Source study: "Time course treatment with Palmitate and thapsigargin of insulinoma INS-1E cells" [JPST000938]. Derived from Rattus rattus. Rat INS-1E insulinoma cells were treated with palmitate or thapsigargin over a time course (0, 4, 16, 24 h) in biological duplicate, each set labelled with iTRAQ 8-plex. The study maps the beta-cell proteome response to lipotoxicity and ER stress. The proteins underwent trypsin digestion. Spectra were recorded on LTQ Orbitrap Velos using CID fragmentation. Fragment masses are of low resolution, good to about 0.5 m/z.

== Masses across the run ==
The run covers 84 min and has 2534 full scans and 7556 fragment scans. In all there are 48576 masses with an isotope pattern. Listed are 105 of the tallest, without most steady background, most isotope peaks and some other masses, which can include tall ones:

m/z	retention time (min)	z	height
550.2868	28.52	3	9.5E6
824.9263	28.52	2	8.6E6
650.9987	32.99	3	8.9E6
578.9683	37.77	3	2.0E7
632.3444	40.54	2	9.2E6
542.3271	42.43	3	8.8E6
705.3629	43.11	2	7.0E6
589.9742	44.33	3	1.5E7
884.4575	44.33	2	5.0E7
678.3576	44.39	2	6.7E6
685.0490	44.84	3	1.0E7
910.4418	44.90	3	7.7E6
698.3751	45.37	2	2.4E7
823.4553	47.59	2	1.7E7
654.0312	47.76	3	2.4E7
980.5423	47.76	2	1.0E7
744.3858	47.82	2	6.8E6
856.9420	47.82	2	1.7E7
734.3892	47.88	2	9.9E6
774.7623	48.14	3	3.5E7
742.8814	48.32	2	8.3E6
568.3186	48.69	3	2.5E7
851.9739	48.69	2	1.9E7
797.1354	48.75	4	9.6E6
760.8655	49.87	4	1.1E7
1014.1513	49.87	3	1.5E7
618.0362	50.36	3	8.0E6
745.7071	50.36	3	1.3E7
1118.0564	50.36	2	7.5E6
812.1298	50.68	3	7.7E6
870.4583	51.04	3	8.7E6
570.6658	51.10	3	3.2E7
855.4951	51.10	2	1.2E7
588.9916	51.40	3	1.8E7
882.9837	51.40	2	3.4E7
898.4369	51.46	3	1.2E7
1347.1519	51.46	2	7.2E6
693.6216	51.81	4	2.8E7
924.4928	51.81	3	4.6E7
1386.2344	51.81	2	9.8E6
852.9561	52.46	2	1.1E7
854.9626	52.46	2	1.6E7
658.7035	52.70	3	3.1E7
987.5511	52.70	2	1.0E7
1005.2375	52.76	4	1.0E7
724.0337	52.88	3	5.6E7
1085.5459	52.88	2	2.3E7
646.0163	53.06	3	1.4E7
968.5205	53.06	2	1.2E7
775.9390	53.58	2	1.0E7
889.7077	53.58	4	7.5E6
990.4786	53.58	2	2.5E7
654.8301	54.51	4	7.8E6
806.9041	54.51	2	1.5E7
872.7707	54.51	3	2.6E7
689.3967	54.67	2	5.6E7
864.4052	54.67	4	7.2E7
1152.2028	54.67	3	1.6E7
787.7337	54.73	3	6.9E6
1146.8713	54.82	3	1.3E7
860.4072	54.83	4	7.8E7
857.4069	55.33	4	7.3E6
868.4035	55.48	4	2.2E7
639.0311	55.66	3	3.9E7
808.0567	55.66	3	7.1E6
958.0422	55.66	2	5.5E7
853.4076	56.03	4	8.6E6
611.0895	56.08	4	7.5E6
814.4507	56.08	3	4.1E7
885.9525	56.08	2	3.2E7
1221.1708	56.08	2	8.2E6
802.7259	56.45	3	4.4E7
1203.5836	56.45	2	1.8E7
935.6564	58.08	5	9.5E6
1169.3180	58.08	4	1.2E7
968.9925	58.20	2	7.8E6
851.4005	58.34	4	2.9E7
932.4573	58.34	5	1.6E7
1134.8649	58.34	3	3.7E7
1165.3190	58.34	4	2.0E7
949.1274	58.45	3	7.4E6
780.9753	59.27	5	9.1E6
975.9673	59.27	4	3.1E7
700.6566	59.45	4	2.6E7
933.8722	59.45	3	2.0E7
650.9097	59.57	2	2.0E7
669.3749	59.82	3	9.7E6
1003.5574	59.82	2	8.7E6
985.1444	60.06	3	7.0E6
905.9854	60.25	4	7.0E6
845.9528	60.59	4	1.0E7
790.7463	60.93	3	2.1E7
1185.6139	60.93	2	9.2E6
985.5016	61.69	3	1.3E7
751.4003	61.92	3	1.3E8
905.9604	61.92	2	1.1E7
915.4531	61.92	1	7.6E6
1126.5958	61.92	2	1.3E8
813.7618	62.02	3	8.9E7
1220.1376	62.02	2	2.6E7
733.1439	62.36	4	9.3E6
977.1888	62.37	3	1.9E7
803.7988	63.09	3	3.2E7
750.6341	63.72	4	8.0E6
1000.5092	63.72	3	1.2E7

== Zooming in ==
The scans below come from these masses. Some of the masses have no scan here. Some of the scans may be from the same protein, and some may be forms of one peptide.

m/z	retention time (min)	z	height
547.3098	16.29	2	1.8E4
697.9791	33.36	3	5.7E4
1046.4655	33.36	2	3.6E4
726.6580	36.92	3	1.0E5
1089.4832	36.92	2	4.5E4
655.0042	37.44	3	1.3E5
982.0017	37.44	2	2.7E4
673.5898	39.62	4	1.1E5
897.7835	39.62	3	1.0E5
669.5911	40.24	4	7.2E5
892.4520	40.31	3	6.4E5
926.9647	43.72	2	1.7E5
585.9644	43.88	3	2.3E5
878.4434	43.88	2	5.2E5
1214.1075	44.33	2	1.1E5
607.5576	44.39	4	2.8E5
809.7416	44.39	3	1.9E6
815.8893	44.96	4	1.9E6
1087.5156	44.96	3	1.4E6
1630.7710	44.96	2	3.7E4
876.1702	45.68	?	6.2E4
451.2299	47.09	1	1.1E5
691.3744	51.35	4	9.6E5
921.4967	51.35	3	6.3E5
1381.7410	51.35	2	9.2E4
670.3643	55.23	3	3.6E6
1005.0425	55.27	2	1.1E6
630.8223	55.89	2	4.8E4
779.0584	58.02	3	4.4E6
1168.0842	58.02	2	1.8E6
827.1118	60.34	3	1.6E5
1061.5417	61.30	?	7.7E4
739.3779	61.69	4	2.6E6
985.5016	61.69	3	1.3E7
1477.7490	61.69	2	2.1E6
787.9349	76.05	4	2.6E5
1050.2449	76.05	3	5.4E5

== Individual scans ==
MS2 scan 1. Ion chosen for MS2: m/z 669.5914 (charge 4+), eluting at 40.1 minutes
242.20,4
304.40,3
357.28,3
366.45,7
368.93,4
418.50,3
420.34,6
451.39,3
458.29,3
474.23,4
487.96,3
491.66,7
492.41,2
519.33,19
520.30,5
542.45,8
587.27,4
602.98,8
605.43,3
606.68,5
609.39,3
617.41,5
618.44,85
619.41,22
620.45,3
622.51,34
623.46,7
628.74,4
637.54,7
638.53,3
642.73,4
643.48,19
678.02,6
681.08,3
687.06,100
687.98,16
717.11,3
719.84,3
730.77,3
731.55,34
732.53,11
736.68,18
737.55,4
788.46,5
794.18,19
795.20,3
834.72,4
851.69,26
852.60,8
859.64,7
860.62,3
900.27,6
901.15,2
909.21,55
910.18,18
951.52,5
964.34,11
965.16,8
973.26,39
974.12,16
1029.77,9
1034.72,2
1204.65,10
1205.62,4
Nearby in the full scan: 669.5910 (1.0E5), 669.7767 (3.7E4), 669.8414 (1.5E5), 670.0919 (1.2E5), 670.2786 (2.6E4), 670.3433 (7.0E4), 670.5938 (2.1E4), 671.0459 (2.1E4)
Assignments:
m/z 304.40: y2²⁺
m/z 368.93: y3²⁺
m/z 420.34: b1
m/z 519.33: b2
m/z 520.30: b2 M+1
m/z 542.45: y6²⁺
m/z 602.98: b8²⁺
m/z 618.44: b3
m/z 619.41: b3 M+1
m/z 622.51: y7²⁺
m/z 687.06: y8²⁺
m/z 717.11: b10²⁺
m/z 731.55: b4
m/z 732.53: b4 M+1
m/z 736.68: y9²⁺
m/z 794.18: y10²⁺
m/z 851.69: y11²⁺
m/z 859.64: b5
m/z 860.62: b5 M+1
m/z 909.21: y12²⁺
m/z 964.34: y13-H2O²⁺ or y13-NH3²⁺
m/z 973.26: y13²⁺
m/z 1029.77: y14²⁺
m/z 1204.65: b8
m/z 1205.62: b8 M+1
Suggested sequence: [iTRAQ8plex]-DVVIQDDDVEC[Carbamidomethyl]TM[Oxidation]VEK[iTRAQ8plex]R [99%]
From: Protein kinase C alpha type (Prkca, P05696, Rattus norvegicus) (or a close relative)

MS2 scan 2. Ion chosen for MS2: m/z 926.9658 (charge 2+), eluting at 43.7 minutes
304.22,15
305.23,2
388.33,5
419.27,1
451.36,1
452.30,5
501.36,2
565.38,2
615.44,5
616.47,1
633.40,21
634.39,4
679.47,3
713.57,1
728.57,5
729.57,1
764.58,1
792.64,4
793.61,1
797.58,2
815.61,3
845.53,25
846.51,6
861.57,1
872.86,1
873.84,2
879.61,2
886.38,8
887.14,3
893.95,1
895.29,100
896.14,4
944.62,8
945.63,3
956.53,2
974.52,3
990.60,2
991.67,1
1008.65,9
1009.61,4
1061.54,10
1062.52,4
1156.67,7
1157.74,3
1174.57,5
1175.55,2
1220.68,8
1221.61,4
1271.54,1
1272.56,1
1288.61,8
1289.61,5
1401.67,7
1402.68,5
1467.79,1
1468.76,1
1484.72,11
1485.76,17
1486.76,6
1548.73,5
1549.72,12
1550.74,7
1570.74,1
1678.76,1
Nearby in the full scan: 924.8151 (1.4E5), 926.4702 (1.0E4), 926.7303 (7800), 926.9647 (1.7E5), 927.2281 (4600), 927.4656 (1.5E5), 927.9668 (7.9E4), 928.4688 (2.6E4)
Assignments:
m/z 304.22: y2
m/z 419.27: y3
m/z 452.30: b1
m/z 565.38: b2
m/z 615.44: y5-H2O
m/z 616.47: y5-H2O M+1
m/z 633.40: y5
m/z 634.39: y5 M+1
m/z 679.47: b3
m/z 792.64: b4
m/z 793.61: b4 M+1
m/z 845.53: y7
m/z 846.51: y7 M+1
m/z 861.57: b5-H2O
m/z 956.53: y8-H2O
m/z 974.52: y8
m/z 990.60: b6-H2O
m/z 1008.65: b6
m/z 1009.61: b6 M+1
m/z 1061.54: y9
m/z 1062.52: y9 M+1
m/z 1156.67: y10-H2O
m/z 1157.74: y10-H2O M+1
m/z 1174.57: y10
m/z 1175.55: y10 M+1
m/z 1220.68: b8
m/z 1221.61: b8 M+1
m/z 1288.61: y11
m/z 1289.61: y11 M+1
m/z 1401.67: y12
m/z 1402.68: y12 M+1
m/z 1549.72: b11
m/z 1550.74: b11 M+1
Suggested sequence: [iTRAQ8plex]-M[Oxidation]INLSEPDTIDER [99%]
From: Plastin 1 (Pls1, A0A0G2QC04, Rattus norvegicus)

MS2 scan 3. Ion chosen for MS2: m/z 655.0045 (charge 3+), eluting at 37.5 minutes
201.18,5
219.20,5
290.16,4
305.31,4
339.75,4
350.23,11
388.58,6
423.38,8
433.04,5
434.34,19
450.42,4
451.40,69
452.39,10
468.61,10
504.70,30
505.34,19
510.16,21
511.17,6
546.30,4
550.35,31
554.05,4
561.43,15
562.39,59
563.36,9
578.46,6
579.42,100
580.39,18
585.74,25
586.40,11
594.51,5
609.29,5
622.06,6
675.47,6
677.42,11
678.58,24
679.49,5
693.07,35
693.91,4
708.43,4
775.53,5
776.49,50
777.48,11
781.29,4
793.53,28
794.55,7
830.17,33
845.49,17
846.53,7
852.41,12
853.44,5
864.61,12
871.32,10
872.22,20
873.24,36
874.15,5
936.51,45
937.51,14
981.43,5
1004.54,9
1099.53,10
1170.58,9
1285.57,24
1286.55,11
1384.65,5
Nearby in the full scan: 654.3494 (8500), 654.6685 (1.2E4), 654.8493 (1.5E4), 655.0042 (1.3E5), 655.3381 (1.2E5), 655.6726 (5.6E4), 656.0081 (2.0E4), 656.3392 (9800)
Assignments:
m/z 290.16: y2²⁺
m/z 433.04: y5²⁺
m/z 434.34: b1
m/z 451.40: y1
m/z 452.39: y1 M+1
m/z 468.61: b6²⁺
m/z 505.34: b2
m/z 550.35: b7²⁺
m/z 561.43: y2-H2O
m/z 562.39: b3
m/z 563.36: b3 M+1
m/z 579.42: y2
m/z 580.39: y2 M+1
m/z 594.51: y7²⁺
m/z 677.42: b4
m/z 678.58: y3
m/z 679.49: y3 M+1
m/z 693.07: b10²⁺
m/z 775.53: y4-H2O
m/z 776.49: b5
m/z 777.48: b5 M+1
m/z 793.53: y4
m/z 794.55: y4 M+1
m/z 864.61: y5
m/z 936.51: b6
m/z 937.51: b6 M+1
m/z 1099.53: b7
m/z 1170.58: b8
m/z 1285.57: b9
m/z 1286.55: b9 M+1
m/z 1384.65: b10
Suggested sequence: [iTRAQ8plex]-EAGDVC[Carbamidomethyl]YADVQK[iTRAQ8plex] [99%]
From: Serine/arginine-rich splicing factor 9 (Srsf9, Q5PPI1, Rattus norvegicus)

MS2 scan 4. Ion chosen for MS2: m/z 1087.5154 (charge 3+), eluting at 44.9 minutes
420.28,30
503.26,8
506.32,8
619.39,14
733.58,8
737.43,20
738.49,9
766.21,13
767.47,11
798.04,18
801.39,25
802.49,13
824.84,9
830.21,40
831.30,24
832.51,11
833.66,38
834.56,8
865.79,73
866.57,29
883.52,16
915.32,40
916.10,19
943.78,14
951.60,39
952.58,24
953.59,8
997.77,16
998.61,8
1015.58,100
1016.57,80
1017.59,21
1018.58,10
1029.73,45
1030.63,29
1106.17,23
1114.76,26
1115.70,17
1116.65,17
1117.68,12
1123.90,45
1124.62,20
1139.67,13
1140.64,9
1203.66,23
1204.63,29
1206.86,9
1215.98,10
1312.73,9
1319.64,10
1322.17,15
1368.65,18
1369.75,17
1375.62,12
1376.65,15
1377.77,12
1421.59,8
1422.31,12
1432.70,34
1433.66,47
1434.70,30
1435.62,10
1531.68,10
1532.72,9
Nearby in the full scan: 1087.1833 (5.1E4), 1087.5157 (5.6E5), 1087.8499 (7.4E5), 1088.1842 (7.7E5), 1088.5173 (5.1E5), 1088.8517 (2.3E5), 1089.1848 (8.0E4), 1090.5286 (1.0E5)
Assignments:
m/z 420.28: b1
m/z 506.32: y4
m/z 619.39: y5
m/z 801.39: b4
m/z 802.49: b4 M+1
m/z 830.21: b13²⁺
m/z 915.32: b15²⁺
m/z 943.78: b16²⁺
m/z 1015.58: y9
m/z 1016.57: y9 M+1
m/z 1029.73: b18²⁺
m/z 1114.76: b20-H2O²⁺
m/z 1123.90: b20²⁺
m/z 1139.67: b8
m/z 1140.64: b8 M+1
m/z 1203.66: y11
m/z 1312.73: b24-H2O²⁺
m/z 1375.62: y13
m/z 1421.59: y28²⁺
m/z 1432.70: y14
m/z 1531.68: y15
m/z 1532.72: y15 M+1
Suggested sequence: [iTRAQ8plex]-DM[Oxidation]PHPLAGSSSEEAVGGDSTPSPDLLM[Oxidation]AR [99%]
From: Sorting nexin-30 (Snx30, A0A0G2JUF2, Rattus norvegicus)

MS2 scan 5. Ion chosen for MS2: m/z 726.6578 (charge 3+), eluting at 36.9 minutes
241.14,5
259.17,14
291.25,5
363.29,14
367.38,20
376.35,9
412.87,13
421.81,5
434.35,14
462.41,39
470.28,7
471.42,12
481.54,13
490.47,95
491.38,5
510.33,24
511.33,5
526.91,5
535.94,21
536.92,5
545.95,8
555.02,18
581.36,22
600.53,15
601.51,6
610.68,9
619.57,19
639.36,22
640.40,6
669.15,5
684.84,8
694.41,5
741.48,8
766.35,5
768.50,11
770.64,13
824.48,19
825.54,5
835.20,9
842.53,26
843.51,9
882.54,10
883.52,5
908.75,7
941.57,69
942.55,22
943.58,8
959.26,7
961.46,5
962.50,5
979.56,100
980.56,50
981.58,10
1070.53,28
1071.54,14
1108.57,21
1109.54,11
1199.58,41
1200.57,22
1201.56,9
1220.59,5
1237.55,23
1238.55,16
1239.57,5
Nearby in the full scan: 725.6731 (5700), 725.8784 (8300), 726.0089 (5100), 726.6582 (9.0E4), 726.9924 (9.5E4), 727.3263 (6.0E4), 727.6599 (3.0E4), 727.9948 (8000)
Assignments:
m/z 291.25: b2²⁺
m/z 363.29: y3
m/z 434.35: b1
m/z 471.42: b5²⁺
m/z 490.47: y8²⁺
m/z 510.33: y4
m/z 511.33: y4 M+1
m/z 535.94: b6²⁺
m/z 545.95: y9-H2O²⁺
m/z 555.02: y9²⁺
m/z 581.36: b2
m/z 600.53: b7²⁺
m/z 619.57: y10²⁺
m/z 639.36: y5
m/z 640.40: y5 M+1
m/z 669.15: y11²⁺
m/z 741.48: b3
m/z 768.50: y6
m/z 770.64: b10²⁺
m/z 824.48: b4-H2O
m/z 825.54: b4-H2O M+1
m/z 835.20: b11²⁺
m/z 842.53: b4
m/z 843.51: b4 M+1
m/z 882.54: y7
m/z 883.52: y7 M+1
m/z 908.75: b12²⁺
m/z 941.57: b5
m/z 942.55: b5 M+1
m/z 959.26: b13²⁺
m/z 961.46: y8-H2O
m/z 962.50: y8-NH3
m/z 979.56: y8
m/z 980.56: y8 M+1
m/z 1070.53: b6
m/z 1071.54: b6 M+1
m/z 1108.57: y9
m/z 1109.54: y9 M+1
m/z 1199.58: b7
m/z 1200.57: b7 M+1
m/z 1220.59: y10-NH3
m/z 1237.55: y10
m/z 1238.55: y10 M+1
Suggested sequence: [iTRAQ8plex]-EM[Oxidation]C[Carbamidomethyl]TVEEPNEEFTSR [99%]
From: Circadian locomoter output cycles protein kaput (Clock, Q9WVS9, Rattus norvegicus)

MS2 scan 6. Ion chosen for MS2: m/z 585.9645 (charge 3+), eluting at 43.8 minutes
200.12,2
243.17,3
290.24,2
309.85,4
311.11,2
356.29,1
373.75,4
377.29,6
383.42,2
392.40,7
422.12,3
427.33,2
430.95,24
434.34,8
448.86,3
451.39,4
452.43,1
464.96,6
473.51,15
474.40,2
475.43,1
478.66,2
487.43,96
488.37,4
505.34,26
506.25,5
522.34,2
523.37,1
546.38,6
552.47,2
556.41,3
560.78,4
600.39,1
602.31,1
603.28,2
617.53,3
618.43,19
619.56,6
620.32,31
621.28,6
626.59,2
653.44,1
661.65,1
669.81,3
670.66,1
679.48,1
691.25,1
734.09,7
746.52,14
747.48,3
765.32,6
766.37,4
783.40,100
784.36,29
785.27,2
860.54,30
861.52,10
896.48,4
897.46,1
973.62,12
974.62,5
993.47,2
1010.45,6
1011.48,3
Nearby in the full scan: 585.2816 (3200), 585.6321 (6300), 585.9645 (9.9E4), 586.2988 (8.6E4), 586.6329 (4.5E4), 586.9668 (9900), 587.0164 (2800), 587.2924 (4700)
Assignments:
m/z 290.24: y2
m/z 377.29: y3
m/z 392.40: y6²⁺
m/z 430.95: b5²⁺
m/z 434.34: b1
m/z 448.86: y7²⁺
m/z 487.43: b6²⁺
m/z 505.34: y4 or b2
m/z 603.28: y5-NH3
m/z 618.43: b3
m/z 619.56: b3 M+1
m/z 620.32: y5
m/z 621.28: y5 M+1
m/z 734.09: b10²⁺
m/z 746.52: b4
m/z 747.48: b4 M+1
m/z 783.40: y6
m/z 784.36: y6 M+1
m/z 860.54: b5
m/z 861.52: b5 M+1
m/z 896.48: y7
m/z 897.46: y7 M+1
m/z 973.62: b6
m/z 974.62: b6 M+1
m/z 993.47: y8-NH3
m/z 1010.45: y8
m/z 1011.48: y8 M+1
Suggested sequence: [iTRAQ8plex]-EALQNIYDQSDR [99%]
From: Dihydropyrimidinase-related protein 2 (Dpysl2, A0A8I6ANE0, Rattus norvegicus)

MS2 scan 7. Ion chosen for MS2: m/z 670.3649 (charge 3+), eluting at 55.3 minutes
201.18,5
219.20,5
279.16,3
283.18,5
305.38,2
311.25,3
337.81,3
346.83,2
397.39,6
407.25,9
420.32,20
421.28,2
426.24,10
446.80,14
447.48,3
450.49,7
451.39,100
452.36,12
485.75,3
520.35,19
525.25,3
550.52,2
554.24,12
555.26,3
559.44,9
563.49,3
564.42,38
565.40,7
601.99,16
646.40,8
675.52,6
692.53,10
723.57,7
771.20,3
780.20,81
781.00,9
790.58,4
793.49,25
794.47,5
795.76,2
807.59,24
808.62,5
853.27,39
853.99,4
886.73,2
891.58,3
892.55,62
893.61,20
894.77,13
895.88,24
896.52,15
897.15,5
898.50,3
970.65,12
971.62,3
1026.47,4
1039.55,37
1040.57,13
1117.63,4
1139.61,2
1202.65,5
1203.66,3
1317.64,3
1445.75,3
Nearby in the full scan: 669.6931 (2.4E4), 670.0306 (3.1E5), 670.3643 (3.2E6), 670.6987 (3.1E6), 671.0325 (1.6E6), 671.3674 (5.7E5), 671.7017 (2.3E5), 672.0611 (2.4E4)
Assignments:
m/z 346.83: y3²⁺
m/z 420.32: b1
m/z 421.28: b1 M+1
m/z 446.80: b5²⁺
m/z 451.39: y1
m/z 452.36: y1 M+1
m/z 485.75: y5²⁺
m/z 520.35: b6²⁺
m/z 550.52: y6-H2O²⁺
m/z 559.44: y6²⁺
m/z 564.42: y2
m/z 565.40: y2 M+1
m/z 601.99: b7²⁺
m/z 646.40: b3
m/z 675.52: y3-NH3
m/z 692.53: y3
m/z 723.57: b9²⁺
m/z 780.20: b10²⁺
m/z 790.58: y4-NH3
m/z 793.49: b4
m/z 794.47: b4 M+1
m/z 795.76: y10²⁺
m/z 807.59: y4
m/z 808.62: y4 M+1
m/z 892.55: b5
m/z 893.61: b5 M+1
m/z 970.65: y5
m/z 971.62: y5 M+1
m/z 1039.55: b6
m/z 1040.57: b6 M+1
m/z 1117.63: y6
m/z 1202.65: b7
m/z 1203.66: b7 M+1
m/z 1317.64: b8
m/z 1445.75: b9
Suggested sequence: [iTRAQ8plex]-DPEFVFYDQLK[iTRAQ8plex] [99%]
From: BOS complex subunit NCLN (Ncln, Q5XIA1, Rattus norvegicus)

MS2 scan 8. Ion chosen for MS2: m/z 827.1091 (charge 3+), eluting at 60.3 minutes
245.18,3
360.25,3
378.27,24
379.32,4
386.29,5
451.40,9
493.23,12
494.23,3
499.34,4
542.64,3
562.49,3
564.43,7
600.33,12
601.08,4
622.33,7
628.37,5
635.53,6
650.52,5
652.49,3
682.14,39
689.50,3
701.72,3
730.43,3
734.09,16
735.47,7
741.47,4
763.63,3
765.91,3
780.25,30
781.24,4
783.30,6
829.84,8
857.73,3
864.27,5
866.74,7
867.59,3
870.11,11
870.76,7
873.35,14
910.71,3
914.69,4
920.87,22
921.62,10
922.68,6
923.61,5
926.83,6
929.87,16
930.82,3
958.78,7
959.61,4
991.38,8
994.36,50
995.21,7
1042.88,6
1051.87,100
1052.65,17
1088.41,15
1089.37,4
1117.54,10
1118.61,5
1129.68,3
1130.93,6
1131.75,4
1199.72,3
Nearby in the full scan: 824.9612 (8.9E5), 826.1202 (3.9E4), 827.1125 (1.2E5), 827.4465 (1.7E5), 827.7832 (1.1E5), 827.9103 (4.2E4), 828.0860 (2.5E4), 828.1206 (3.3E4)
Assignments:
m/z 360.25: y3-H2O
m/z 378.27: y3
m/z 379.32: y3 M+1
m/z 493.23: y4
m/z 494.23: y4 M+1
m/z 600.33: b5²⁺
m/z 622.33: y5
m/z 652.49: b3
m/z 682.14: b6²⁺
m/z 735.47: y6
m/z 780.25: b8²⁺
m/z 829.84: b9²⁺
m/z 873.35: b10²⁺
m/z 914.69: y13²⁺
m/z 920.87: b11-H2O²⁺
m/z 929.87: b11²⁺
m/z 994.36: b12²⁺
m/z 1051.87: b13²⁺
m/z 1117.54: y10
m/z 1118.61: y10 M+1
m/z 1199.72: b5
Suggested sequence: [iTRAQ8plex]-SFIK[iTRAQ8plex]DYPVVSIEDPFD [99%]
From: Alpha-enolase (Eno1, P04764, Rattus norvegicus)

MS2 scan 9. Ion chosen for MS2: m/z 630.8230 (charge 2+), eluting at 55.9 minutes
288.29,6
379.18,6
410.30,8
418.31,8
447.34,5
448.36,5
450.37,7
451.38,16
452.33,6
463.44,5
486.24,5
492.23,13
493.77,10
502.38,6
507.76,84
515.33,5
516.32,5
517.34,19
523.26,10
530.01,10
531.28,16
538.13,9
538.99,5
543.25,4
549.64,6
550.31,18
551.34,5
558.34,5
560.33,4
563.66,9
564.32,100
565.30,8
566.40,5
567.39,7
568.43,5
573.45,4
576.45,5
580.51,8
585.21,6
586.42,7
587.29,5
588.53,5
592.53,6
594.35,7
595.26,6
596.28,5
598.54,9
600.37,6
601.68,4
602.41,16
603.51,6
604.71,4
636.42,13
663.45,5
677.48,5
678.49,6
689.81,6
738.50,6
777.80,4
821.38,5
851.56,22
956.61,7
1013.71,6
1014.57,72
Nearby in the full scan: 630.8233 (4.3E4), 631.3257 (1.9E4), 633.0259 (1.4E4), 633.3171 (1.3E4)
Assignments:
m/z 410.30: y3
m/z 523.26: b1
m/z 538.13: y4
m/z 636.42: b2
m/z 738.50: y6
m/z 851.56: b4
m/z 1014.57: b5
Suggested sequence: [iTRAQ8plex]-W[Dioxidation]LSQYID [40%]; another sequence or form [60%]
From: small monomeric GTPase (Sar1a, A0A8I5ZTV6, Rattus norvegicus), if the peptide is right

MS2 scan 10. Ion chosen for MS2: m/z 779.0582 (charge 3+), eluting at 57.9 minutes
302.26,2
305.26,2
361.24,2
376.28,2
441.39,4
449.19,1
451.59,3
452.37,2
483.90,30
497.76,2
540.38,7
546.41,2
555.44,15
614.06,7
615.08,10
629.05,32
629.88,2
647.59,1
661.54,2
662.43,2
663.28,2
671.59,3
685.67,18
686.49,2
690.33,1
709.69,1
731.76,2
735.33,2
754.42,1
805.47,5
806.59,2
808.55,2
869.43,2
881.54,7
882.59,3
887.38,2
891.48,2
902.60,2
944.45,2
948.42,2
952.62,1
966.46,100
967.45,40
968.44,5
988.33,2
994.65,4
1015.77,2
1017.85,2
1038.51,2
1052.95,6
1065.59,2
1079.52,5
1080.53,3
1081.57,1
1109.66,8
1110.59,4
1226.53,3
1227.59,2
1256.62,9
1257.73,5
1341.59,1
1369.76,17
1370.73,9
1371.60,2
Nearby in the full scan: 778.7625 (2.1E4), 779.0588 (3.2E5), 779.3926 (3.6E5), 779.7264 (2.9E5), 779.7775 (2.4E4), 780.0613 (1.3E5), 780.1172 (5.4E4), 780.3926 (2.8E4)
Assignments:
m/z 361.24: y3
m/z 441.39: b5²⁺
m/z 483.90: y8²⁺
m/z 540.38: y9²⁺
m/z 555.44: b7²⁺
m/z 614.06: y10²⁺
m/z 629.05: b8²⁺
m/z 671.59: y11²⁺
m/z 685.67: b9²⁺
m/z 869.43: y7
m/z 881.54: b5
m/z 882.59: b5 M+1
m/z 948.42: y8-H2O
m/z 966.46: y8
m/z 967.45: y8 M+1
m/z 994.65: b6
m/z 1079.52: y9
m/z 1080.53: y9 M+1
m/z 1109.66: b7
m/z 1110.59: b7 M+1
m/z 1226.53: y10
m/z 1227.59: y10 M+1
m/z 1256.62: b8
m/z 1257.73: b8 M+1
m/z 1341.59: y11
m/z 1369.76: b9
m/z 1370.73: b9 M+1
Suggested sequence: [Acetyl]-TSAFK[iTRAQ8plex]LDFLPDM[Oxidation]M[Oxidation]VEGR [99%]
From: CUGBP, Elav-like family member 2 (Celf2, Z4YNP1, Rattus norvegicus)

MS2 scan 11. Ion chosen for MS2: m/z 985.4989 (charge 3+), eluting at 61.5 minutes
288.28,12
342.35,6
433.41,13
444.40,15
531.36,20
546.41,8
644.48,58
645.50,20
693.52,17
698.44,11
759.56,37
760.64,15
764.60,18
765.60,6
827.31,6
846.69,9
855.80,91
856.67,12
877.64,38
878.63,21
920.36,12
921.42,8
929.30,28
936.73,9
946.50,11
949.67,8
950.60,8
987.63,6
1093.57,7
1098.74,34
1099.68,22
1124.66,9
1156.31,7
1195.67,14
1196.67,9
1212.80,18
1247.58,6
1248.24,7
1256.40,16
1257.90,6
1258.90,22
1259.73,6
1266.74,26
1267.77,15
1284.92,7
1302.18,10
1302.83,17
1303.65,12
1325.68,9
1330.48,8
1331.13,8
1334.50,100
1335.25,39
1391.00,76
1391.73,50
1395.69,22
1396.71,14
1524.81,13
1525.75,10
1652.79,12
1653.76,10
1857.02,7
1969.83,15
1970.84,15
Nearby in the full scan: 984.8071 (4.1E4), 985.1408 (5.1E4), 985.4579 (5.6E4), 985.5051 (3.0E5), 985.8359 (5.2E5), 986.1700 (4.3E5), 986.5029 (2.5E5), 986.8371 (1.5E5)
Assignments:
m/z 288.28: y2
m/z 433.41: b1
m/z 444.40: y4
m/z 531.36: y5
m/z 546.41: b2
m/z 644.48: y6
m/z 645.50: y6 M+1
m/z 693.52: b3
m/z 698.44: b10²⁺
m/z 759.56: y7
m/z 760.64: y7 M+1
m/z 764.60: b4
m/z 765.60: b4 M+1
m/z 827.31: b12²⁺
m/z 846.69: b13-H2O²⁺
m/z 855.80: b13²⁺
m/z 877.64: b5
m/z 878.63: b5 M+1
m/z 929.30: b14²⁺
m/z 936.73: a6
m/z 1098.74: y10
m/z 1099.68: y10 M+1
m/z 1124.66: b7
m/z 1156.31: b18²⁺
m/z 1195.67: b8
m/z 1196.67: b8 M+1
m/z 1212.80: b19²⁺
m/z 1256.40: b20²⁺
m/z 1266.74: b9
m/z 1267.77: b9 M+1
m/z 1284.92: b21²⁺
m/z 1302.83: y12
m/z 1303.65: y12 M+1
m/z 1334.50: b22²⁺
m/z 1391.00: b23²⁺
m/z 1395.69: b10
m/z 1396.71: b10 M+1
m/z 1524.81: b11
m/z 1525.75: b11 M+1
m/z 1652.79: b12
m/z 1653.76: b12 M+1
m/z 1857.02: b14
Suggested sequence: [iTRAQ8plex]-QLFALSC[Carbamidomethyl]AAEEQGM[Oxidation]LPEDLSGVIR [99%]
From: Guanine nucleotide-binding protein G(i) subunit alpha-2 (Gnai2, P04897, Rattus norvegicus)

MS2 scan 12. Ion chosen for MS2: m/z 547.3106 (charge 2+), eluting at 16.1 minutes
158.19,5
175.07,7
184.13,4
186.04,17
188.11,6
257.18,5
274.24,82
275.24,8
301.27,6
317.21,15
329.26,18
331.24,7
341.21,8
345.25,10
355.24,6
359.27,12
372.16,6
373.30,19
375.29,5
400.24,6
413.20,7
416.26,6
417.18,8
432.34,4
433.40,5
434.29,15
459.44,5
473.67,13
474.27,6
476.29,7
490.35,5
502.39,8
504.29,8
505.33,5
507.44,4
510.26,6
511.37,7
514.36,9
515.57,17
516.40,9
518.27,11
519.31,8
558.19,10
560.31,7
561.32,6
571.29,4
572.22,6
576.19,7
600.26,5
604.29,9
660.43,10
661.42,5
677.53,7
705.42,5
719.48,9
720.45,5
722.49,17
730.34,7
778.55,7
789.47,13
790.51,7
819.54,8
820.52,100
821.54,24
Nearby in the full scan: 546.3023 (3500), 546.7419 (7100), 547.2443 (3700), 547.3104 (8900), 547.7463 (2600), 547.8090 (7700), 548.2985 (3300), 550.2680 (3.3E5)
Assignments: none
Suggested sequence: unassigned

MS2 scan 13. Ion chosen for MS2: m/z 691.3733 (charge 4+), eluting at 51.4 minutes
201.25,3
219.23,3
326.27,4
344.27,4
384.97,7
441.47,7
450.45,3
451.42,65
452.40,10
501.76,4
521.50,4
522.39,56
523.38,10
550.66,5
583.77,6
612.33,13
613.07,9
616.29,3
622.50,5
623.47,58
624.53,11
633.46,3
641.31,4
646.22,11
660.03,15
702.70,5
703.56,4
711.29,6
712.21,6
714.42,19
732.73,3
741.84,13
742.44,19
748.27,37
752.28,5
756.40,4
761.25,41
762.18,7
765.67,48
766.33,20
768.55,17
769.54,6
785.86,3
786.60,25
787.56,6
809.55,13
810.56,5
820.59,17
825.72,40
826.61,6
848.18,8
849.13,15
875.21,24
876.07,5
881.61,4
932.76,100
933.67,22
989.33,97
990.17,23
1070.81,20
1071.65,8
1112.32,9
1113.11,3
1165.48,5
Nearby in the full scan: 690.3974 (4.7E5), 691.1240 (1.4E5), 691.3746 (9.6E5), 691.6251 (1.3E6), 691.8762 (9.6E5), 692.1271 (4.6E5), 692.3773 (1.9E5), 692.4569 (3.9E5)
Assignments:
m/z 450.45: y5²⁺
m/z 451.42: y1
m/z 452.40: y1 M+1
m/z 522.39: y2
m/z 523.38: y2 M+1
m/z 612.33: b8²⁺
m/z 623.47: y3
m/z 624.53: y3 M+1
m/z 761.25: b11²⁺
m/z 768.55: y4-H2O
m/z 786.60: y4
m/z 787.56: y4 M+1
m/z 809.55: b4
m/z 810.56: b4 M+1
m/z 825.72: b12²⁺
m/z 875.21: b13²⁺
m/z 881.61: y5-H2O
m/z 932.76: b14²⁺
m/z 989.33: b15²⁺
m/z 1070.81: b16²⁺
m/z 1112.32: b17-H2O²⁺
m/z 1165.48: y18²⁺
Suggested sequence: [iTRAQ8plex]-EIFDSRGNPTVEVDLYTAK[iTRAQ8plex] [99%]
From: Alpha-enolase (Eno1, P04764, Rattus norvegicus)

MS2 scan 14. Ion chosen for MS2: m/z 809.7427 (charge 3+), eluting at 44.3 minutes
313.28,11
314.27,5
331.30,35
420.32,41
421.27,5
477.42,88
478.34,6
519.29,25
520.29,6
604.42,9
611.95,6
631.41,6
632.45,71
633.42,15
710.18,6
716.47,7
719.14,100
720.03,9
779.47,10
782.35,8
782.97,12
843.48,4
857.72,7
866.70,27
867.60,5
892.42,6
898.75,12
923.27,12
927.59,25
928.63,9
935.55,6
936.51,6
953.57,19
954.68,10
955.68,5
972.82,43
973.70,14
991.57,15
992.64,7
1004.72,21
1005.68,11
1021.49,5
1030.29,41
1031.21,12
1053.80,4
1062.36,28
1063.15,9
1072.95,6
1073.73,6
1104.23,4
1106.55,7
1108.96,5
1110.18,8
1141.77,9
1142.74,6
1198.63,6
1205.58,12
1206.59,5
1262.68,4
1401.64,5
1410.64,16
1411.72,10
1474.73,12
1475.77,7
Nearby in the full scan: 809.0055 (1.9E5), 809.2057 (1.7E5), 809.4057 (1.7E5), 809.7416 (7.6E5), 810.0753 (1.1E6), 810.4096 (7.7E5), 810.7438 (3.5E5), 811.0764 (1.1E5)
Assignments:
m/z 313.28: y2-H2O
m/z 331.30: y2
m/z 420.32: b1
m/z 421.27: b1 M+1
m/z 477.42: y8²⁺
m/z 519.29: b2
m/z 520.29: b2 M+1
m/z 604.42: a3
m/z 611.95: y11²⁺
m/z 632.45: b3
m/z 633.42: b3 M+1
m/z 716.47: y6-NH3
m/z 719.14: y13²⁺
m/z 898.75: y16²⁺
m/z 935.55: y8-H2O
m/z 953.57: y8
m/z 954.68: y8 M+1
m/z 991.57: b6
m/z 992.64: b6 M+1
m/z 1004.72: y18²⁺
m/z 1205.58: y11-NH3 or b8
m/z 1262.68: b9
m/z 1474.73: b11
m/z 1475.77: b11 M+1
Suggested sequence: [iTRAQ8plex]-DVIPM[Oxidation]DTLGPDGYSTVDRR [90%]
From: Splicing regulator ARVCF (Arvcf, B4F7F3, Rattus norvegicus)

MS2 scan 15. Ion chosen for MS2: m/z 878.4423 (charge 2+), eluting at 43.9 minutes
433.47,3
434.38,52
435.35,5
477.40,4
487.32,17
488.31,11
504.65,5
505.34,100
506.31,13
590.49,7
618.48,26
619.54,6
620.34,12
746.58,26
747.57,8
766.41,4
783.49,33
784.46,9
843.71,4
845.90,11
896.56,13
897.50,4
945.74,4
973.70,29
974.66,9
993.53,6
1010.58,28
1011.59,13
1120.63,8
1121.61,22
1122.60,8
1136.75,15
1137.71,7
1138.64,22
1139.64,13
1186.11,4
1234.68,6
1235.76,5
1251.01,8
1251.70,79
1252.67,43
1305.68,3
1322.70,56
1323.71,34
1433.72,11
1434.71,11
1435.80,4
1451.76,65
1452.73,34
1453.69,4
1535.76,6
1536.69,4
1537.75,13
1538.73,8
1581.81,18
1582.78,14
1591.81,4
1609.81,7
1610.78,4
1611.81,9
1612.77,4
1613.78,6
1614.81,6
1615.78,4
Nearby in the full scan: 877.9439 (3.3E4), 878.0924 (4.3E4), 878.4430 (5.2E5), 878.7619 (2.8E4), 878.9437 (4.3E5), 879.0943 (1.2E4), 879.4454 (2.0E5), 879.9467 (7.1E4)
Same neutral mass as scan 6, at another charge and at about the same time. Shared peaks include scan 6's b1, b3, b4, b6, y5, y6, y7 and y8.
Assignments:
m/z 434.38: b1
m/z 435.35: b1 M+1
m/z 477.40: a2
m/z 487.32: y4-H2O or b2-H2O
m/z 505.34: y4
m/z 506.31: y4 M+1
m/z 590.49: a3
m/z 618.48: b3
m/z 619.54: b3 M+1
m/z 620.34: y5
m/z 746.58: b4
m/z 747.57: b4 M+1
m/z 766.41: y6-NH3
m/z 783.49: y6
m/z 784.46: y6 M+1
m/z 843.71: b5-NH3
m/z 896.56: y7
m/z 897.50: y7 M+1
m/z 945.74: a6
m/z 973.70: b6
m/z 974.66: b6 M+1
m/z 993.53: y8-NH3
m/z 1010.58: y8
m/z 1011.59: y8 M+1
m/z 1120.63: y9-H2O
m/z 1121.61: y9-NH3
m/z 1122.60: y9-NH3 M+1
m/z 1136.75: b7
m/z 1137.71: b7 M+1
m/z 1138.64: y9
m/z 1139.64: y9 M+1
m/z 1251.70: y10
m/z 1252.67: y10 M+1
m/z 1305.68: y11-NH3
m/z 1322.70: y11
m/z 1323.71: y11 M+1
m/z 1581.81: b11
m/z 1582.78: b11 M+1
Suggested sequence: [iTRAQ8plex]-EALQNIYDQSDR [99%]
From: Dihydropyrimidinase-related protein 2 (Dpysl2, A0A8I6ANE0, Rattus norvegicus)

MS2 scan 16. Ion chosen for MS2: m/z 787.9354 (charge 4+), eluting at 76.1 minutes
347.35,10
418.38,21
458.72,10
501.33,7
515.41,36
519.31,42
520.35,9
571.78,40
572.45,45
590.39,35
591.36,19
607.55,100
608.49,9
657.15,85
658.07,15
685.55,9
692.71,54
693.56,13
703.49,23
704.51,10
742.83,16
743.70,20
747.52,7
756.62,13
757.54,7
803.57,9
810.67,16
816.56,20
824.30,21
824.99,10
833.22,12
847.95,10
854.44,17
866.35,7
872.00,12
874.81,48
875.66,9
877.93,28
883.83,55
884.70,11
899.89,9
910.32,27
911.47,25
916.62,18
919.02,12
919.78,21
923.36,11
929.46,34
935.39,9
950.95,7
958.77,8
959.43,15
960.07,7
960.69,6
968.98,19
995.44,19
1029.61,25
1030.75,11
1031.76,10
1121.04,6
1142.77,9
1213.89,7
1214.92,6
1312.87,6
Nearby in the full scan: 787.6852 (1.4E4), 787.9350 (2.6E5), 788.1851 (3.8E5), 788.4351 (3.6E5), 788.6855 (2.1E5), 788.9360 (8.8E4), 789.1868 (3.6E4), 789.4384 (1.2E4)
Assignments:
m/z 347.35: y3
m/z 418.38: b1 or y4
m/z 501.33: y5-H2O
m/z 515.41: b7²⁺
m/z 519.31: y5
m/z 520.35: y5 M+1
m/z 590.39: y6
m/z 607.55: b9²⁺
m/z 657.15: b10²⁺
m/z 703.49: y7
m/z 704.51: y7 M+1
m/z 803.57: b5
m/z 833.22: y16²⁺
m/z 883.83: y17²⁺
m/z 916.62: b6
m/z 919.02: y18²⁺
m/z 968.98: y19²⁺
m/z 1029.61: b7
m/z 1030.75: b7 M+1
m/z 1142.77: b8
m/z 1213.89: b9
m/z 1312.87: b10
Suggested sequence: [iTRAQ8plex]-IAAQDLLLAVATDFQNESAVALATAATR [99%]
From: Importin 9 (Ipo9, D4A857, Rattus norvegicus)

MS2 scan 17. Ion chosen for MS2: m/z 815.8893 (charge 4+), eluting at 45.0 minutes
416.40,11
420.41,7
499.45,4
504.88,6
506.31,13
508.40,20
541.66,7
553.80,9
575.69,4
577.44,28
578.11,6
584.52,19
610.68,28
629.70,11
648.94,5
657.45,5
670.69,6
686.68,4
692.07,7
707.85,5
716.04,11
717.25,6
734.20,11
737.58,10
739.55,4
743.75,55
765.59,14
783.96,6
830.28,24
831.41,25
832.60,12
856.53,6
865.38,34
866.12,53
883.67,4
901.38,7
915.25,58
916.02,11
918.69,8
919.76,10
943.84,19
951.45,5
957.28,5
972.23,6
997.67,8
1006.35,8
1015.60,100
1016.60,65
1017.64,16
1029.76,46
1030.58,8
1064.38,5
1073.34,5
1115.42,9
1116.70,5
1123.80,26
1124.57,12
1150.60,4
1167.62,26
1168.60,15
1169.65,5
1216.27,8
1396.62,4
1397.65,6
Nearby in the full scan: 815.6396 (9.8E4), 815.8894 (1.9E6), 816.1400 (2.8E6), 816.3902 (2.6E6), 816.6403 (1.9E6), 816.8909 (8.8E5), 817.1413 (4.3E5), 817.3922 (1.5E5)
The same neutral mass as scan 4, at another charge and at about the same time. The peaks in common include scan 4's b1, b13²⁺, b15²⁺, b16²⁺, b18²⁺, b20²⁺, y4 and y9.
Assignments:
m/z 416.40: y7²⁺
m/z 420.41: b1
m/z 506.31: y4
m/z 508.40: y9²⁺
m/z 657.45: b10²⁺
m/z 734.20: y6
m/z 765.59: b12²⁺
m/z 830.28: b13²⁺
m/z 831.41: y7
m/z 832.60: y7 M+1
m/z 856.53: b14-H2O²⁺
m/z 865.38: b14²⁺
m/z 901.38: y8-NH3
m/z 915.25: b15²⁺
m/z 918.69: y8
m/z 943.84: b16²⁺
m/z 972.23: b17²⁺
m/z 997.67: y9-H2O
m/z 1015.60: y9
m/z 1016.60: y9 M+1
m/z 1029.76: b18²⁺
m/z 1073.34: b19²⁺
m/z 1123.80: b20²⁺
Suggested sequence: [iTRAQ8plex]-DM[Oxidation]PHPLAGSSSEEAVGGDSTPSPDLLM[Oxidation]AR [99%]
From: Sorting nexin-30 (Snx30, A0A0G2JUF2, Rattus norvegicus)

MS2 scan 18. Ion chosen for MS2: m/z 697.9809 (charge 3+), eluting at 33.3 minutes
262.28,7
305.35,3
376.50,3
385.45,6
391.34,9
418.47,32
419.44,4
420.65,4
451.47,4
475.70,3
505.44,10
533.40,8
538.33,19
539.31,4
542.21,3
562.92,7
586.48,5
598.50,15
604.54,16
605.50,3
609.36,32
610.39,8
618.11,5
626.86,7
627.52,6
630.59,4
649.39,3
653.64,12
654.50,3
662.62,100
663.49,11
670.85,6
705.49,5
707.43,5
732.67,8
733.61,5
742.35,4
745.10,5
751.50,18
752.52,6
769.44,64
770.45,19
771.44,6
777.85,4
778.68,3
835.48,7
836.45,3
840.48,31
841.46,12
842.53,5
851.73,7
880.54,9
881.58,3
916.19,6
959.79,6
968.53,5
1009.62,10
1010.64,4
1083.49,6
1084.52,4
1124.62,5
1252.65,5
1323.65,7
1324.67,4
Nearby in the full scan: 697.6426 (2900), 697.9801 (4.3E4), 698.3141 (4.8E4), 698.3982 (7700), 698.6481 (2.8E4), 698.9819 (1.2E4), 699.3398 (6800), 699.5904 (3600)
Assignments:
m/z 262.28: y2
m/z 305.35: y5²⁺
m/z 391.34: y3
m/z 418.47: b1
m/z 419.44: b1 M+1
m/z 505.44: b2
m/z 533.40: y9-H2O²⁺
m/z 538.33: y4
m/z 539.31: y4 M+1
m/z 562.92: b7²⁺
m/z 586.48: b3-H2O
m/z 604.54: b3
m/z 605.50: b3 M+1
m/z 609.36: y5
m/z 610.39: y5 M+1
m/z 626.86: b8²⁺
m/z 653.64: b9-H2O²⁺
m/z 662.62: b9²⁺
m/z 745.10: y12²⁺
m/z 751.50: b4
m/z 752.52: b4 M+1
m/z 769.44: y6
m/z 770.45: y6 M+1
m/z 840.48: y7
m/z 841.46: y7 M+1
m/z 880.54: b5
m/z 881.58: b5 M+1
m/z 916.19: b13²⁺
m/z 968.53: y8
m/z 1009.62: b6
m/z 1010.64: b6 M+1
m/z 1083.49: y9
m/z 1084.52: y9 M+1
m/z 1124.62: b7
m/z 1252.65: b8
Suggested sequence: [iTRAQ8plex]-LSVM[Oxidation]EEDQAC[Carbamidomethyl]AM[Oxidation]ESR [99%]
From: ATP-binding cassette sub-family A member 2 (Abca2, Q9ESR9, Rattus norvegicus)

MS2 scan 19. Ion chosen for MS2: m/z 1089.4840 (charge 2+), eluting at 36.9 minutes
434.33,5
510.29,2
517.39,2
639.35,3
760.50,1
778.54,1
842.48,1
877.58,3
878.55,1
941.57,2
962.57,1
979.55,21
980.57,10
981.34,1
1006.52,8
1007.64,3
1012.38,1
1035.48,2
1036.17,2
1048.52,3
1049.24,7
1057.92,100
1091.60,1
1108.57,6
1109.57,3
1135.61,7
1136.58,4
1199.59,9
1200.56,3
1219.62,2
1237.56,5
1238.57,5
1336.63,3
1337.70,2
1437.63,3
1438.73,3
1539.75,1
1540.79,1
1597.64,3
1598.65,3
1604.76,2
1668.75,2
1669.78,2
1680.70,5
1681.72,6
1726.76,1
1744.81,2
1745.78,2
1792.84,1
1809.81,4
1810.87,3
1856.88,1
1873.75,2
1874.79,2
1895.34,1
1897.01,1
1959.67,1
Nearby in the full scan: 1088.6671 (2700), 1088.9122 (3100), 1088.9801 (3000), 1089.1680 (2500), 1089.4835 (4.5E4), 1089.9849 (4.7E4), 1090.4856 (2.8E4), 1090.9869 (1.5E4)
Same neutral mass as scan 5, in a different charge state and at about the same time. Shared peaks include scan 5's b1, b7, y4, y5, y8, y9 and y10.
Assignments:
m/z 434.33: b1
m/z 510.29: y4
m/z 639.35: y5
m/z 979.55: y8
m/z 980.57: y8 M+1
m/z 1108.57: y9
m/z 1109.57: y9 M+1
m/z 1199.59: b7
m/z 1200.56: b7 M+1
m/z 1237.56: y10
m/z 1238.57: y10 M+1
m/z 1336.63: y11
m/z 1337.70: y11 M+1
m/z 1437.63: y12
m/z 1438.73: y12 M+1
m/z 1539.75: b10
m/z 1540.79: b10 M+1
m/z 1597.64: y13
m/z 1598.65: y13 M+1
m/z 1668.75: b11
m/z 1669.78: b11 M+1
m/z 1726.76: y14-H2O
Suggested sequence: [iTRAQ8plex]-EM[Oxidation]C[Carbamidomethyl]TVEEPNEEFTSR [99%]
From: Circadian locomoter output cycles protein kaput (Clock, Q9WVS9, Rattus norvegicus)

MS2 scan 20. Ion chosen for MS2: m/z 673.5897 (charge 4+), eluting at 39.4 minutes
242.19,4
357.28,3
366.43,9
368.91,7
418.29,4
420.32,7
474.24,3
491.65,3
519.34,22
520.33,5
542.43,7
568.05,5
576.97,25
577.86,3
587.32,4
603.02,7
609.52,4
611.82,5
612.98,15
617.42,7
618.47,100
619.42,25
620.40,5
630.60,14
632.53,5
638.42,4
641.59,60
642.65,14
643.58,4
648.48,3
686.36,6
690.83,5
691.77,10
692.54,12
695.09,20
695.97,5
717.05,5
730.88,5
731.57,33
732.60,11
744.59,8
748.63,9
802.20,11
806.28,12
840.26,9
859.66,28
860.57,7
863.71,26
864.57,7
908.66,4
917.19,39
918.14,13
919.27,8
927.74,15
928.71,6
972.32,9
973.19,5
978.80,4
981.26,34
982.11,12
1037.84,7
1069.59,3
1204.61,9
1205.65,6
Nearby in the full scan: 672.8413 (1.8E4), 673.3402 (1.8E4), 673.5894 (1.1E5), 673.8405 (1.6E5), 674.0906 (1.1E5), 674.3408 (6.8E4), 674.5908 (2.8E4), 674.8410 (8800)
Compared with scan 1, the neutral mass is about 15.99 Da heavier. The peaks in common include scan 1's b1, b2, b3, b4, b8, b8²⁺, b10²⁺ and y3²⁺. Shifted by that mass, divided by the ion's charge: that scan's y7²⁺ to 630.60, y8²⁺ to 695.09, y9²⁺ to 744.59, y10²⁺ to 802.20, y12²⁺ to 917.19.
Assignments:
m/z 366.43: b4²⁺
m/z 368.91: y3²⁺
m/z 420.32: b1
m/z 519.34: b2
m/z 520.33: b2 M+1
m/z 603.02: b8²⁺
m/z 618.47: b3
m/z 619.42: b3 M+1
m/z 630.60: y7²⁺
m/z 695.09: y8²⁺
m/z 717.05: b10²⁺
m/z 731.57: b4
m/z 732.60: b4 M+1
m/z 744.59: y9²⁺
m/z 802.20: y10²⁺
m/z 859.66: y11²⁺ or b5
m/z 917.19: y12²⁺
m/z 981.26: y13²⁺
m/z 1204.61: b8
m/z 1205.65: b8 M+1
Suggested sequence: [iTRAQ8plex]-DVVIQDDDVEC[Carbamidomethyl]TM[Dioxidation]VEK[iTRAQ8plex]R [85%]; another sequence or form [15%]
From: Protein kinase C alpha type (Prkca, P05696, Rattus norvegicus) (or a close relative)

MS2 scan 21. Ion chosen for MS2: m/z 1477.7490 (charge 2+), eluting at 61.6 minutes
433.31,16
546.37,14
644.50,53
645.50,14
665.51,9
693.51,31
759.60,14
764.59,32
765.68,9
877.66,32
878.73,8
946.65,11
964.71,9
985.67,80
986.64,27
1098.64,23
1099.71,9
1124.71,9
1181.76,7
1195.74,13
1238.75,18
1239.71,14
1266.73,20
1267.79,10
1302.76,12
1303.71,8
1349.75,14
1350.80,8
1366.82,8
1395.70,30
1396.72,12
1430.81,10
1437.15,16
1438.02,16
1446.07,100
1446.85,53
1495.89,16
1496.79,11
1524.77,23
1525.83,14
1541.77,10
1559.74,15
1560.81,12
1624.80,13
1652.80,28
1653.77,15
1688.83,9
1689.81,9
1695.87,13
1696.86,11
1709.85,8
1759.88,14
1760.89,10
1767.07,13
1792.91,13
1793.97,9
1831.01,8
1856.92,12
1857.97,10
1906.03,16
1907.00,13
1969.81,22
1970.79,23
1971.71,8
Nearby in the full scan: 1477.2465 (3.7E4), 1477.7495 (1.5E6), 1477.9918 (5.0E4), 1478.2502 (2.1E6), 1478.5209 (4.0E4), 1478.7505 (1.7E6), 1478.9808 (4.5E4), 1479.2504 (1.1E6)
Same neutral mass as scan 11, at another charge and at about the same time. Shared peaks include scan 11's b10, b11, b12, b14, y6, y7, y10 and y12.
Assignments:
m/z 433.31: b1
m/z 546.37: b2
m/z 644.50: y6
m/z 645.50: y6 M+1
m/z 665.51: a3
m/z 693.51: b3
m/z 759.60: y7
m/z 764.59: b4
m/z 765.68: b4 M+1
m/z 877.66: b5
m/z 878.73: b5 M+1
m/z 946.65: b6-H2O
m/z 964.71: b6
m/z 985.67: y9
m/z 986.64: y9 M+1
m/z 1098.64: y10
m/z 1099.71: y10 M+1
m/z 1124.71: b7
m/z 1195.74: b8
m/z 1238.75: a9
m/z 1266.73: b9
m/z 1267.79: b9 M+1
m/z 1302.76: y12
m/z 1303.71: y12 M+1
m/z 1395.70: b10
m/z 1396.72: b10 M+1
m/z 1430.81: y13
m/z 1524.77: b11
m/z 1525.83: b11 M+1
m/z 1541.77: y14-H2O
m/z 1559.74: y14
m/z 1560.81: y14 M+1
m/z 1652.80: b12
m/z 1653.77: b12 M+1
m/z 1688.83: y15
m/z 1689.81: y15 M+1
m/z 1709.85: b13
m/z 1759.88: y16
m/z 1760.89: y16 M+1
m/z 1831.01: y17
m/z 1856.92: b14
m/z 1857.97: b14 M+1
m/z 1969.81: b15
m/z 1970.79: b15 M+1
Suggested sequence: [iTRAQ8plex]-QLFALSC[Carbamidomethyl]AAEEQGM[Oxidation]LPEDLSGVIR [99%]
From: Guanine nucleotide-binding protein G(i) subunit alpha-2 (Gnai2, P04897, Rattus norvegicus)

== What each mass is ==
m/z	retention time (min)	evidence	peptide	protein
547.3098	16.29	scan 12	unknown	-
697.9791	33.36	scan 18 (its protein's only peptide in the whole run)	[iTRAQ8plex]-LSVM[Oxidation]EEDQAC[Carbamidomethyl]AM[Oxidation]ESR	Abca2 (rests on one peptide)
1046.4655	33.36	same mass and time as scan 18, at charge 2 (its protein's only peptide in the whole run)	[iTRAQ8plex]-LSVM[Oxidation]EEDQAC[Carbamidomethyl]AM[Oxidation]ESR	Abca2 (rests on one peptide)
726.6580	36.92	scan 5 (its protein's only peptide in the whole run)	[iTRAQ8plex]-EM[Oxidation]C[Carbamidomethyl]TVEEPNEEFTSR	Clock (rests on one peptide)
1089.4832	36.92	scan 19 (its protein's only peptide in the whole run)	[iTRAQ8plex]-EM[Oxidation]C[Carbamidomethyl]TVEEPNEEFTSR	Clock (rests on one peptide)
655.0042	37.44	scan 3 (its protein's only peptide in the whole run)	[iTRAQ8plex]-EAGDVC[Carbamidomethyl]YADVQK[iTRAQ8plex]	Srsf9 (rests on one peptide)
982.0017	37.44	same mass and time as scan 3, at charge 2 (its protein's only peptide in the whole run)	[iTRAQ8plex]-EAGDVC[Carbamidomethyl]YADVQK[iTRAQ8plex]	Srsf9 (rests on one peptide)
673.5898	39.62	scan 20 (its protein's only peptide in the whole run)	[iTRAQ8plex]-DVVIQDDDVEC[Carbamidomethyl]TM[Dioxidation]VEK[iTRAQ8plex]R	Prkca (or a close relative) (rests on one peptide)
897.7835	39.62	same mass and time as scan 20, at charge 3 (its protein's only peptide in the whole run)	[iTRAQ8plex]-DVVIQDDDVEC[Carbamidomethyl]TM[Dioxidation]VEK[iTRAQ8plex]R	Prkca (or a close relative) (rests on one peptide)
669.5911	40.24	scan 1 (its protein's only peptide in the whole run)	[iTRAQ8plex]-DVVIQDDDVEC[Carbamidomethyl]TM[Oxidation]VEK[iTRAQ8plex]R	Prkca (or a close relative) (rests on one peptide)
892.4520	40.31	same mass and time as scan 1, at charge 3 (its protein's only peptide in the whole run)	[iTRAQ8plex]-DVVIQDDDVEC[Carbamidomethyl]TM[Oxidation]VEK[iTRAQ8plex]R	Prkca (or a close relative) (rests on one peptide)
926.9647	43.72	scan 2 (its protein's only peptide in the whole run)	[iTRAQ8plex]-M[Oxidation]INLSEPDTIDER	Pls1 (rests on one peptide)
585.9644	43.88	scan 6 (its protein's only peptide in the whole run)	[iTRAQ8plex]-EALQNIYDQSDR	Dpysl2 (rests on one peptide)
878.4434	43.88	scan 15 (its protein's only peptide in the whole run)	[iTRAQ8plex]-EALQNIYDQSDR	Dpysl2 (rests on one peptide)
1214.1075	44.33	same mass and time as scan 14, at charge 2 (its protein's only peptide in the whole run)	[iTRAQ8plex]-DVIPM[Oxidation]DTLGPDGYSTVDRR	Arvcf (rests on one peptide)
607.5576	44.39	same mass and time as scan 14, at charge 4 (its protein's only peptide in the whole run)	[iTRAQ8plex]-DVIPM[Oxidation]DTLGPDGYSTVDRR	Arvcf (rests on one peptide)
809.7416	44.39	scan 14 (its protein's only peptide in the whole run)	[iTRAQ8plex]-DVIPM[Oxidation]DTLGPDGYSTVDRR	Arvcf (rests on one peptide)
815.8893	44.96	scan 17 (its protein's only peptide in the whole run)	[iTRAQ8plex]-DM[Oxidation]PHPLAGSSSEEAVGGDSTPSPDLLM[Oxidation]AR	Snx30 (rests on one peptide)
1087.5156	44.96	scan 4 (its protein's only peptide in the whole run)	[iTRAQ8plex]-DM[Oxidation]PHPLAGSSSEEAVGGDSTPSPDLLM[Oxidation]AR	Snx30 (rests on one peptide)
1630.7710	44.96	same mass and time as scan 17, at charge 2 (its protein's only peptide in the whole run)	[iTRAQ8plex]-DM[Oxidation]PHPLAGSSSEEAVGGDSTPSPDLLM[Oxidation]AR	Snx30 (rests on one peptide)
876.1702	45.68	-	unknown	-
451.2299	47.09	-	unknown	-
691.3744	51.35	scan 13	[iTRAQ8plex]-EIFDSRGNPTVEVDLYTAK[iTRAQ8plex]	Eno1
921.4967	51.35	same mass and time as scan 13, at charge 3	[iTRAQ8plex]-EIFDSRGNPTVEVDLYTAK[iTRAQ8plex]	Eno1
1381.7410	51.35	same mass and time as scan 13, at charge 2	[iTRAQ8plex]-EIFDSRGNPTVEVDLYTAK[iTRAQ8plex]	Eno1
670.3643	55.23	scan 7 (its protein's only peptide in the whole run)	[iTRAQ8plex]-DPEFVFYDQLK[iTRAQ8plex]	Ncln (rests on one peptide)
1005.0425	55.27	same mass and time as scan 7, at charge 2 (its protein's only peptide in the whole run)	[iTRAQ8plex]-DPEFVFYDQLK[iTRAQ8plex]	Ncln (rests on one peptide)
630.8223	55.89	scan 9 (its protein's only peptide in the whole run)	[iTRAQ8plex]-W[Dioxidation]LSQYID (only a guess)	Sar1a, if the peptide is right (rests on one peptide)
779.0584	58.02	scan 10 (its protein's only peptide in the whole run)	[Acetyl]-TSAFK[iTRAQ8plex]LDFLPDM[Oxidation]M[Oxidation]VEGR	Celf2 (rests on one peptide)
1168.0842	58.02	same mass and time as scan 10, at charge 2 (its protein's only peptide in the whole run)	[Acetyl]-TSAFK[iTRAQ8plex]LDFLPDM[Oxidation]M[Oxidation]VEGR	Celf2 (rests on one peptide)
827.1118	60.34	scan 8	[iTRAQ8plex]-SFIK[iTRAQ8plex]DYPVVSIEDPFD	Eno1
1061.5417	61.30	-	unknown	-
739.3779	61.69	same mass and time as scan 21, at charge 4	[iTRAQ8plex]-QLFALSC[Carbamidomethyl]AAEEQGM[Oxidation]LPEDLSGVIR	Gnai2
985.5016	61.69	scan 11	[iTRAQ8plex]-QLFALSC[Carbamidomethyl]AAEEQGM[Oxidation]LPEDLSGVIR	Gnai2
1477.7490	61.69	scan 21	[iTRAQ8plex]-QLFALSC[Carbamidomethyl]AAEEQGM[Oxidation]LPEDLSGVIR	Gnai2
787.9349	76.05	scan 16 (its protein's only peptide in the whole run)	[iTRAQ8plex]-IAAQDLLLAVATDFQNESAVALATAATR	Ipo9 (rests on one peptide)
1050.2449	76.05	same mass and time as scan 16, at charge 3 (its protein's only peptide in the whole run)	[iTRAQ8plex]-IAAQDLLLAVATDFQNESAVALATAATR	Ipo9 (rests on one peptide)

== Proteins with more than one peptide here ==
- Scans 8 and 13: 2 peptides of Alpha-enolase (Eno1, P04764, Rattus norvegicus). These scans cover residues 10-28 and 282-297 of its 434 residues.